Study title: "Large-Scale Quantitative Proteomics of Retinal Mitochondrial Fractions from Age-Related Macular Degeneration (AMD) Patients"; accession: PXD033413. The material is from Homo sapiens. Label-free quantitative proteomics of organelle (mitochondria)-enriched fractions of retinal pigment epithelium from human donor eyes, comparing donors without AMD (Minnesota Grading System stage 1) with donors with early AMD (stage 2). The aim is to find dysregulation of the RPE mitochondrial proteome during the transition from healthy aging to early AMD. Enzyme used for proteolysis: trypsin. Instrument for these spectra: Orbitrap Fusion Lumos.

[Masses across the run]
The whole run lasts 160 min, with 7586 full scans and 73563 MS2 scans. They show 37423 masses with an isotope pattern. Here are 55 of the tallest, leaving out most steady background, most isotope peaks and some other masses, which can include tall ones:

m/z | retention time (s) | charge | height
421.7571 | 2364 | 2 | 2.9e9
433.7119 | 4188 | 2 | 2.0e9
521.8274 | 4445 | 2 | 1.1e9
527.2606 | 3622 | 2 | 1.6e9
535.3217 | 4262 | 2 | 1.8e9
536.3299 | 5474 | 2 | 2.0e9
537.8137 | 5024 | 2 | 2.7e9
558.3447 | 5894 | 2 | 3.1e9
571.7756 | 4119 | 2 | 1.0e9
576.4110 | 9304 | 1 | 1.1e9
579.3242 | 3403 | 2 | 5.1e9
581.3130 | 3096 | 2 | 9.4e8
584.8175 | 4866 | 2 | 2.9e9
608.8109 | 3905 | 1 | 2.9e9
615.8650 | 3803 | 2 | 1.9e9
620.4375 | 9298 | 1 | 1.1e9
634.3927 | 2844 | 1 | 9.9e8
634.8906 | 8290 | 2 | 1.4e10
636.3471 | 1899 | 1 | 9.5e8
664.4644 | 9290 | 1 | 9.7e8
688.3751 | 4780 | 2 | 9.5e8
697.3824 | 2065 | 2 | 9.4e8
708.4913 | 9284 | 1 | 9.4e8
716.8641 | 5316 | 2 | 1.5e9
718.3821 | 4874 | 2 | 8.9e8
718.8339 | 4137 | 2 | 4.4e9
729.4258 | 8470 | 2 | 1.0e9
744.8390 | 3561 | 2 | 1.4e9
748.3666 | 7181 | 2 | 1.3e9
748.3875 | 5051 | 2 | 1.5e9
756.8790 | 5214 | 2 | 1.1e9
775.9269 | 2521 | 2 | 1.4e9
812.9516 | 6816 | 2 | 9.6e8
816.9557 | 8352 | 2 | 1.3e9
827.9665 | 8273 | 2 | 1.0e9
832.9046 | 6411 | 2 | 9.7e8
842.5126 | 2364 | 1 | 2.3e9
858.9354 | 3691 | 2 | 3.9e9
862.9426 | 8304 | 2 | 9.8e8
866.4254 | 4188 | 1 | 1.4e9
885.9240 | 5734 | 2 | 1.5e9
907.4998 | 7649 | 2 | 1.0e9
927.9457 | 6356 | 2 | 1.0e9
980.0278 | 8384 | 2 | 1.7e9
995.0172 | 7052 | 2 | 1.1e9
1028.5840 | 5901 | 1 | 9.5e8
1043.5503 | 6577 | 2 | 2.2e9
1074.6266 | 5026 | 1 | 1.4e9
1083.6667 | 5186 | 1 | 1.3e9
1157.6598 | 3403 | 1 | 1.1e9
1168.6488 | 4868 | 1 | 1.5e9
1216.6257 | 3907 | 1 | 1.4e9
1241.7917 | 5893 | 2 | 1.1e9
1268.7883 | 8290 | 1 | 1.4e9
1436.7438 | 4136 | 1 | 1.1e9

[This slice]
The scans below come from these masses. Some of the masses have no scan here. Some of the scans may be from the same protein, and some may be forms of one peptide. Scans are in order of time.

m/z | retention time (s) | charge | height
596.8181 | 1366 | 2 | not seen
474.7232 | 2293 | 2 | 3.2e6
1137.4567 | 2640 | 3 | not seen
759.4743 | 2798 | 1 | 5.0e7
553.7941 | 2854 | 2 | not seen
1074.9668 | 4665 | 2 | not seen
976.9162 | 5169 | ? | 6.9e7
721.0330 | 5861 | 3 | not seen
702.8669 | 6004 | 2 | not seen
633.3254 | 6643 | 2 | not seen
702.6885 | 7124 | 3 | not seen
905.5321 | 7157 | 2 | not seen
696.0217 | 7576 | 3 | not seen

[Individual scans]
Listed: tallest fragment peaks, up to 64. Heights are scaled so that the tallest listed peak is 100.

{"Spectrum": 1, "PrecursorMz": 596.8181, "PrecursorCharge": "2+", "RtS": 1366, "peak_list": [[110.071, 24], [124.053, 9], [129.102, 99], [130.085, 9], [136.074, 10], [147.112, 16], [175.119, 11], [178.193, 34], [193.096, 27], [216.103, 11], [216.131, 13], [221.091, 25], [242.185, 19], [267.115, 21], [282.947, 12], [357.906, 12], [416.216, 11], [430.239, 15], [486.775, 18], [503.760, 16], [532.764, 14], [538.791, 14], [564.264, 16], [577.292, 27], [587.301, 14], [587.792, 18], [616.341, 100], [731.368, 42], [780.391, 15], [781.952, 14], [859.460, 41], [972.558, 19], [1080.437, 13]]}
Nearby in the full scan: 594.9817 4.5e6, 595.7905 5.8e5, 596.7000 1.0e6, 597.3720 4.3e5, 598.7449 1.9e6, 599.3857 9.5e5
Fragment matches: 147.112 y1 +K | 616.341 y5 | 731.368 y6 +D | 859.460 y7 +K | 430.239 y7 2+ | 486.775 y8 2+ +L | 221.091 b2 +GY | 577.292 b5 +LKD | 129.102 y1-H2O | 130.085 y1-NH3 | 193.096 a2 | 242.185 internal LK | 136.074 imm(Y)
ID: GYLKDPDRTK (confidence 99%)
From: Long-chain-fatty-acid--CoA ligase 6 (ACSL6, Q9UKU0)

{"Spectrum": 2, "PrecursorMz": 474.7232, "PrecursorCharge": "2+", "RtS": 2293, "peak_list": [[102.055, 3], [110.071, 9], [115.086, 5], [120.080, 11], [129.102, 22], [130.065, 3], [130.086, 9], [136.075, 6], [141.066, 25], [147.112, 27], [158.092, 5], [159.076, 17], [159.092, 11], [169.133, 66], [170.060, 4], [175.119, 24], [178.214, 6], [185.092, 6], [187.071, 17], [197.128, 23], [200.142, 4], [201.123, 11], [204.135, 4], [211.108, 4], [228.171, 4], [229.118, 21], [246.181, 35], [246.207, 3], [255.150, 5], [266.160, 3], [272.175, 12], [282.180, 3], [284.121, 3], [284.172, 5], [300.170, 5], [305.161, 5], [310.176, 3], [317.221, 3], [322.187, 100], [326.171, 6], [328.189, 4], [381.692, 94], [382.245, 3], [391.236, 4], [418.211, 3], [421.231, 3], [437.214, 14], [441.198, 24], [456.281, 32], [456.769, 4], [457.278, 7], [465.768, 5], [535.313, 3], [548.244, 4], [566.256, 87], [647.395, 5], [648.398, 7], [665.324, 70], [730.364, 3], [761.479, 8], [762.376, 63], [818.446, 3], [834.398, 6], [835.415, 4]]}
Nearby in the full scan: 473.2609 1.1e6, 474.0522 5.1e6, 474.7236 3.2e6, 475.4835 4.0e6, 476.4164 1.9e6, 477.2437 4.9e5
Fragment matches: 175.119 y1 +R | 322.187 y2 +F | 437.214 y3 +D | 566.256 y4 +E | 665.324 y5 +V | 762.376 y6 +P | 381.692 y6 2+ | 187.071 b2 +AD | 284.121 b3 +P | 158.092 y1-NH3 | 305.161 y2-NH3 | 548.244 y4-H2O | 159.076 a2 | 169.133 internal PV-CO | 197.128 internal PV | 201.123 internal VE-CO | 211.108 internal VE-H2O | 229.118 internal VE | 326.171 internal PVE | 441.198 internal DPVE | 102.055 imm(E) | 120.080 imm(F)
ID: ADPVEDFR (confidence 99%)
From: Retinal-specific phospholipid-transporting ATPase ABCA4 (ABCA4, P78363)

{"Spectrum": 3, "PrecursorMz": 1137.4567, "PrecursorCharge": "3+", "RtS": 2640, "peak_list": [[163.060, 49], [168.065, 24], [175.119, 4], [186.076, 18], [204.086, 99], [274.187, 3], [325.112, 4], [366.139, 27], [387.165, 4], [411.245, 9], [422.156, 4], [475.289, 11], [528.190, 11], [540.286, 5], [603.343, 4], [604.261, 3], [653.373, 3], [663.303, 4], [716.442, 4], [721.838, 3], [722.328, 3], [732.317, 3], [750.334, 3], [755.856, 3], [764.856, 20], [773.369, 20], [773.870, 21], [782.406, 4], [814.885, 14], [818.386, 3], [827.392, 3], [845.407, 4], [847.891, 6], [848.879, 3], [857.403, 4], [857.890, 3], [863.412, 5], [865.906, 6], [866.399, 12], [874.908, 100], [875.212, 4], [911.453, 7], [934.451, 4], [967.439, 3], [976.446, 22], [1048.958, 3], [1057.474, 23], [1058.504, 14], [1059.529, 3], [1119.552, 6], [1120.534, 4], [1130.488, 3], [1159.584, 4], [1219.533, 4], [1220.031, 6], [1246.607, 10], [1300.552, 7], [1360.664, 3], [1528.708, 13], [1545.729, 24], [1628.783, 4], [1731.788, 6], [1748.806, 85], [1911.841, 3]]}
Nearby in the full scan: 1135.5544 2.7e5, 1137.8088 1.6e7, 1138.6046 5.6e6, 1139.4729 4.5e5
Fragment matches: 175.119 y1 +R | 274.187 y2 +V | 411.245 y3 +H | 540.286 y4 +E | 653.373 y5 +L | 782.406 y6 +E | 911.453 y7 +E | 1159.584 y9 +TF | 1246.607 y10 +S | 1360.664 y11 +N | 387.165 b4 | 168.065 oxonium HexNAc-2H2O | 186.076 oxonium HexNAc-H2O | 204.086 oxonium HexNAc | 366.139 oxonium HexHexNAc | 528.190 oxonium Hex2HexNAc | 773.369 Y0 2+ | 874.908 Y1 2+ | 976.446 Y2 2+ | 1057.474 Y3 2+ | 1219.533 Y5 2+ | 1545.729 Y0 | 1748.806 Y1 | 773.870 Y0 2+ 13C | 1220.031 Y5 2+ 13C
ID: NAN[Glycan:HexNAc2Hex9]STFEELEHVR (confidence 90%)
From: Retinal-specific phospholipid-transporting ATPase ABCA4 (ABCA4, P78363)

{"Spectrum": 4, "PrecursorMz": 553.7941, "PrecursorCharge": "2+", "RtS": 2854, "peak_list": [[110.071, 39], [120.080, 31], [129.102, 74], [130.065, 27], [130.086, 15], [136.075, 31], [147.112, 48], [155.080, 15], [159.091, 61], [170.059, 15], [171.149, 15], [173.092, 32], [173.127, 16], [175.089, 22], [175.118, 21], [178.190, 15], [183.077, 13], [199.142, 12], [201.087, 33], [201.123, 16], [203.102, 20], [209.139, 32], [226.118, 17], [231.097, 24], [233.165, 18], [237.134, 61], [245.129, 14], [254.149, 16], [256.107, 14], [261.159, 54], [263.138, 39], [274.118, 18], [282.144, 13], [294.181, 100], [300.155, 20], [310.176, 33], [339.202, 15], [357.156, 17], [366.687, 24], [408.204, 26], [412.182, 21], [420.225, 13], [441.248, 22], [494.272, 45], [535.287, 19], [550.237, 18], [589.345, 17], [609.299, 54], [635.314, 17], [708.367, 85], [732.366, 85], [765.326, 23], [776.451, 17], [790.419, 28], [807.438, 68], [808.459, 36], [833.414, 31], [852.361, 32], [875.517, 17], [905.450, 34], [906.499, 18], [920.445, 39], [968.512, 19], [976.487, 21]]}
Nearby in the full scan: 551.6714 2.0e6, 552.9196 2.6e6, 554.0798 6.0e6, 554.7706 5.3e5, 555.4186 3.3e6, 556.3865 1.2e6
Fragment matches: 175.118 y1 +R | 494.272 y4 +YGV | 609.299 y5 +D | 708.367 y6 +V | 807.438 y7 +V | 906.499 y8 +V | 201.087 b2 +EA | 300.155 b3 +V | 183.077 b2-H2O | 282.144 b3-H2O | 173.092 a2 | 136.075 imm(Y)
ID: EAVVVDYGVR (confidence 99%)
From: Alpha-mannosidase 2x (MAN2A2, P49641)
Likely also present: WSTPSGASWK, 2+, precursor 553.77. Ions: 147.112 y1 | 274.118 b2 | 420.225 y3 | 635.314 y6 | 732.366 y7 | 833.414 y8 | 920.445 y9

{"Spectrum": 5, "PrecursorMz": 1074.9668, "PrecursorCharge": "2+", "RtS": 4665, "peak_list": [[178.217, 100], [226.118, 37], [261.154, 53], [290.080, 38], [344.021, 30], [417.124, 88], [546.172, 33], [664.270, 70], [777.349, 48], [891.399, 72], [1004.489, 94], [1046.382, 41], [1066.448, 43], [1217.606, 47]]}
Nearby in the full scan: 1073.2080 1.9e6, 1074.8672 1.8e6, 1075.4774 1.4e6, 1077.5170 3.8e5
Fragment matches: 261.154 y2 +NK | 664.270 y5 +NC[Carbamidomethyl]E | 777.349 y6 +I | 891.399 y7 +N | 1004.489 y8 +L | 1217.606 y10 +NV | 417.124 b3 +C[Pyro-carbamidomethyl]LC[Carbamidomethyl] | 546.172 b4 +E | 1046.382 b8 | 1066.448 p-NH3 2+ | 290.080 internal C[Carbamidomethyl]E
ID: C[Pyro-carbamidomethyl]LC[Carbamidomethyl]EEKENVLNINC[Carbamidomethyl]ENK (confidence 75%)
From: SLIT and NTRK-like protein 2 (SLITRK2, Q9H156), if the peptide is right

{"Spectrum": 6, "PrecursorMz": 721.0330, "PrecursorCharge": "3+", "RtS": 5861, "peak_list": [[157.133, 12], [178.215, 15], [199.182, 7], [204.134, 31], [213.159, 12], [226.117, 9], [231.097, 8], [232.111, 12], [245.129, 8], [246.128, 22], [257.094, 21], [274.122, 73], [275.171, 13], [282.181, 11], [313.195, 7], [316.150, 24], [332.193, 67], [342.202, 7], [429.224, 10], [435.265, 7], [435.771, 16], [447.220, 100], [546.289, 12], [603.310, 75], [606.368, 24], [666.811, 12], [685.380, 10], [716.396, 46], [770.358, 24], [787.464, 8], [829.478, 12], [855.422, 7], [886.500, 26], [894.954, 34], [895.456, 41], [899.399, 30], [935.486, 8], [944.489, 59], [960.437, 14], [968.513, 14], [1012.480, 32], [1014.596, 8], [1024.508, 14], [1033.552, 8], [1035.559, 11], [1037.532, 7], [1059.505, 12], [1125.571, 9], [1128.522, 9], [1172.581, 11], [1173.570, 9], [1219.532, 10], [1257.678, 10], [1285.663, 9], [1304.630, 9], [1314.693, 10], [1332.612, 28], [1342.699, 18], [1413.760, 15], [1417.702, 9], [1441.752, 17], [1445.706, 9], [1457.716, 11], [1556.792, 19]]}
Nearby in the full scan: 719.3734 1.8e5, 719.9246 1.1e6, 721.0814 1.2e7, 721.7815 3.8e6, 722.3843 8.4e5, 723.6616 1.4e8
Fragment matches: 204.134 y2 +GK | 275.171 y3 +A | 332.193 y4 +G | 447.220 y5 +N[Deamidated] | 546.289 y6 +V | 603.310 y7 +G | 716.396 y8 +L | 829.478 y9 +L | 886.500 y10 +G | 894.954 y18 2+ | 944.489 y19 2+ +V | 1024.508 y20 2+ +C[Carbamidomethyl] | 274.122 b2 +LC[Carbamidomethyl] | 685.380 b6 | 1128.522 b10 | 1332.612 b12 +FG | 666.811 b12 2+ | 1445.706 b13 +L | 1304.630 y13-H2O | 935.486 y19-H2O 2+ | 246.128 a2 | 1417.702 a13 | 895.456 y18 2+ 13C
ID: LC[Carbamidomethyl]VGVRPGEC[Carbamidomethyl]FGLLGVN[Deamidated]GAGK (confidence 99%)
From: Retinal-specific phospholipid-transporting ATPase ABCA4 (ABCA4, P78363)

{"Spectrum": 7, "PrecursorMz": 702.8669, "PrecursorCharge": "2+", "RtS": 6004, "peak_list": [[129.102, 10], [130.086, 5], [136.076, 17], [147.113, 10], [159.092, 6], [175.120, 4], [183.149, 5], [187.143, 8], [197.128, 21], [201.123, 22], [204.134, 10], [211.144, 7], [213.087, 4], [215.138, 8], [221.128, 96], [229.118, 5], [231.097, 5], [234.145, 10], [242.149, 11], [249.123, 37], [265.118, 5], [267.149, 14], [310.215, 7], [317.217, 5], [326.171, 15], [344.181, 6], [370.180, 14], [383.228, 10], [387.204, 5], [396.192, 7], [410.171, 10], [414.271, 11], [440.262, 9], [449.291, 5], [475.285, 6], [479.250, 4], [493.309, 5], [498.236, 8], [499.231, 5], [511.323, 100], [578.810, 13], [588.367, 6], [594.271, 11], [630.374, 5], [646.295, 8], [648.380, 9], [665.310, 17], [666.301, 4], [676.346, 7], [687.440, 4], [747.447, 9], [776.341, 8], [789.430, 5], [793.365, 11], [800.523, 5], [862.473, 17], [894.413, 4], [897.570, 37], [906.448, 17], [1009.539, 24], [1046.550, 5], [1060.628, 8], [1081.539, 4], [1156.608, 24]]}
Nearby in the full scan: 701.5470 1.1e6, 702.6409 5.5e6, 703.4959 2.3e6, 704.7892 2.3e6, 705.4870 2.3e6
Fragment matches: 147.113 y1 +K | 204.134 y2 +G | 317.217 y3 +L | 414.271 y4 +P | 511.323 y5 +P | 648.380 y6 +H | 747.447 y7 +V | 862.473 y8 +D | 1009.539 y9 +F | 1156.608 y10 +F | 578.810 y10 2+ | 249.123 b2 +TF | 396.192 b3 +F | 894.413 b7 | 129.102 y1-H2O | 130.086 y1-NH3 | 221.128 a2 | 183.149 internal PL-CO | 211.144 internal PL | 410.171 internal FFD | 499.231 internal FDVH
ID: TFFFDVHPPLGK (confidence 99%)
From: Protein O-mannosyl-transferase 2 (POMT2, Q9UKY4)
Likely also present: LTEYPLVINTLK, 2+, precursor 702.41. Ions: 215.138 b2 | 344.181 b3 | 475.285 y4 | 588.367 y5 | 687.440 y6 | 800.523 y7 | 897.570 y8

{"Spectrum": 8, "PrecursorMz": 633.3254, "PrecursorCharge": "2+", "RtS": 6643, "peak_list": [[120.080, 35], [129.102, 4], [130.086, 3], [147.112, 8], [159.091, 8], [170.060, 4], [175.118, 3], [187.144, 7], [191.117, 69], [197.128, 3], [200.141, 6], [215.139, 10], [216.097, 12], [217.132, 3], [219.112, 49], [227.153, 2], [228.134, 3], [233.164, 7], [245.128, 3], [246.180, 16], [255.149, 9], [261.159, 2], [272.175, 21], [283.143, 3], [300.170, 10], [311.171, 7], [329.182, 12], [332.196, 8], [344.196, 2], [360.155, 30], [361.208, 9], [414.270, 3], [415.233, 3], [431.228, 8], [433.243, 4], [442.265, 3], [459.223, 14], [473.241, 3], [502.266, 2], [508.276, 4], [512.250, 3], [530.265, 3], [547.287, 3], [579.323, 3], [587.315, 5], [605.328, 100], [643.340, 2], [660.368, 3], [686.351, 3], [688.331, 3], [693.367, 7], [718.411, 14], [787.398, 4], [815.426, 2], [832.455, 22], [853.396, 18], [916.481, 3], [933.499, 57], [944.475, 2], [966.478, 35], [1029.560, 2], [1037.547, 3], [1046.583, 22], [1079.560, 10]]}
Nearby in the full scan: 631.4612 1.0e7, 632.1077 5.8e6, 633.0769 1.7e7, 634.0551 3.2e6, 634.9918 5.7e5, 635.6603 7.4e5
Fragment matches: 175.118 y1 +R | 579.323 y5 | 693.367 y6 +N | 853.396 y7 +C[Carbamidomethyl] | 966.478 y8 +L | 1079.560 y9 +L | 300.170 b2 +WL | 272.175 a2 | 120.080 imm(F) | 159.091 imm(W)
ID: WLLC[Carbamidomethyl]NGSLFR (confidence 99%)
From: Transmembrane protein 161A (TMEM161A, Q9NX61)

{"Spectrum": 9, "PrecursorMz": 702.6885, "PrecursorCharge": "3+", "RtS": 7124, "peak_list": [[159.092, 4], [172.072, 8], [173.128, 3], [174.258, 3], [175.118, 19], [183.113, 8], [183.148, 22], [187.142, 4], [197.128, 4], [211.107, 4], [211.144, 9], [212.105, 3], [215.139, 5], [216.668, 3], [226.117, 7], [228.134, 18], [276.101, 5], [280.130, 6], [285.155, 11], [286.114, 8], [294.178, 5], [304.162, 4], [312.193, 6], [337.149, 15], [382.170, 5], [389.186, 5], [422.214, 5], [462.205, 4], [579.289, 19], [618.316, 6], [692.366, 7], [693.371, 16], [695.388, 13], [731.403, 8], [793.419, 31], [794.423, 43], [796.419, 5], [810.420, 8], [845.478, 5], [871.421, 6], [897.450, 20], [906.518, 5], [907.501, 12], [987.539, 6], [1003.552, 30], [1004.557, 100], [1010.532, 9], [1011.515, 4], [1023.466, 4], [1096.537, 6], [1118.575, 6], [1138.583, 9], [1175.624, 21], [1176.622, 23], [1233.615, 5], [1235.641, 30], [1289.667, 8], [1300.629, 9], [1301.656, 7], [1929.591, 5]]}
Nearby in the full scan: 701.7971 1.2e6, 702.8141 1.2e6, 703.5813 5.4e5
Fragment matches: 175.118 y1 +R | 695.388 y5 | 810.420 y6 +D | 897.450 y7 +S | 1010.532 y8 +I | 1138.583 y10 +GA | 1235.641 y11 +P | 618.316 y11 2+ | 276.101 b2 +M[Oxidation]Q | 389.186 b3 +I | 871.421 b7 | 1096.537 b10 +PGA | 212.105 b2-CH4SO
ID: M[Oxidation]QIMTHLPGAISDMIYIR (confidence 99%)
From: D-beta-hydroxybutyrate dehydrogenase, mitochondrial (BDH1, Q02338)

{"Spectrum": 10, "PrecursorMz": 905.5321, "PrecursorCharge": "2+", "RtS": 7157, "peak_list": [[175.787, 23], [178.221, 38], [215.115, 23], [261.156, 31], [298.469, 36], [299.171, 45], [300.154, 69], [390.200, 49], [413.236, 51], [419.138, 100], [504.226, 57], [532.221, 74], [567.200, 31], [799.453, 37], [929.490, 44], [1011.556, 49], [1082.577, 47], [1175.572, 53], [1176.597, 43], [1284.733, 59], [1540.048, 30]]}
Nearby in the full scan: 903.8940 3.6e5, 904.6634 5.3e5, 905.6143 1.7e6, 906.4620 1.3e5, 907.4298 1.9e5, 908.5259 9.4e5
Fragment matches: 799.453 y7 | 1284.733 y11 | 300.154 b3 +EAV | 413.236 b4 +I | 929.490 y8-NH3
ID: EAVILPIKFPHLFTGK (confidence 90%)
From: Vacuolar protein sorting-associated protein 4A (VPS4A, Q9UN37) (or a close relative)

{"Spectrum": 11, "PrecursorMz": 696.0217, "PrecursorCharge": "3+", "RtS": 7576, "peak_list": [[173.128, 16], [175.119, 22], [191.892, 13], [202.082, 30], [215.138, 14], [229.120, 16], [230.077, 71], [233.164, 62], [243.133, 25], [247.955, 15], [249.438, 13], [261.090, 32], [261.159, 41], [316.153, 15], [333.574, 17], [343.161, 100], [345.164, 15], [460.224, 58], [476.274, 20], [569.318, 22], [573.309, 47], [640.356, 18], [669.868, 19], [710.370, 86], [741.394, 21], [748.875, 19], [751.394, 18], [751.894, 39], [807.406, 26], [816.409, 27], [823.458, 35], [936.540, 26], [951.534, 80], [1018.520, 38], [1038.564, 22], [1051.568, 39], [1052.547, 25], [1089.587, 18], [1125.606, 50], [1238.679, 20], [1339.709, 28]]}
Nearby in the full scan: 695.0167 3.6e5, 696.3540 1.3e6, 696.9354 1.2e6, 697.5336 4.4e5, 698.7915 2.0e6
Fragment matches: 175.119 y1 +R | 460.224 y4 +GNN | 573.309 y5 +L | 710.370 y6 +H | 823.458 y7 +L | 936.540 y8 +L | 1051.568 y9 +D | 669.868 y12 2+ +SSL | 751.394 y13 2+ +Y | 230.077 b2 +ND | 343.161 b3 +L | 807.406 y14-NH3 2+ | 748.875 b13-NH3 2+ | 202.082 a2 | 215.138 internal LE-CO | 229.120 internal DL | 243.133 internal LE | 316.153 internal SLD
ID: NDLLEYSSLDLLHLGNNR (confidence 99%)
From: SLIT and NTRK-like protein 2 (SLITRK2, Q9H156)
Likely also present: LFETVEELSSPLTAHVTGR, 3+, precursor 696.03. Ions: 261.159 b2 | 569.318 y5 | 640.356 y6 | 951.534 y9 | 1038.564 y10 | 1125.606 y11

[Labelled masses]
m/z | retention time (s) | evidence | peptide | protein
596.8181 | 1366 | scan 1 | GYLKDPDRTK | ACSL6
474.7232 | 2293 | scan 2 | ADPVEDFR | ABCA4
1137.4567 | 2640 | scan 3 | NAN[Glycan:HexNAc2Hex9]STFEELEHVR | ABCA4
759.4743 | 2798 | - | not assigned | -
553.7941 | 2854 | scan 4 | EAVVVDYGVR | MAN2A2
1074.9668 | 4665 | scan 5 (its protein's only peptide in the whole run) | C[Pyro-carbamidomethyl]LC[Carbamidomethyl]EEKENVLNINC[Carbamidomethyl]ENK (uncertain) | SLITRK2, if the peptide is right (rests on one peptide)
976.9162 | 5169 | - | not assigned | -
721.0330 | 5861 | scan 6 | LC[Carbamidomethyl]VGVRPGEC[Carbamidomethyl]FGLLGVN[Deamidated]GAGK | ABCA4
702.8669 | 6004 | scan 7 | TFFFDVHPPLGK | POMT2
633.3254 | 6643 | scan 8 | WLLC[Carbamidomethyl]NGSLFR | TMEM161A
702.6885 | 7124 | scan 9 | M[Oxidation]QIMTHLPGAISDMIYIR | BDH1
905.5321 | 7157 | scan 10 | EAVILPIKFPHLFTGK | VPS4A (or a close relative)
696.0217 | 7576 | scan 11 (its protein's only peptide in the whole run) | NDLLEYSSLDLLHLGNNR | SLITRK2 (rests on one peptide)

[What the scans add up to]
- Scans 2, 3 and 6: 3 peptides of Retinal-specific phospholipid-transporting ATPase ABCA4 (ABCA4, P78363). These scans cover residues 413-425, 595-602 and 1958-1978 of its 2273 residues.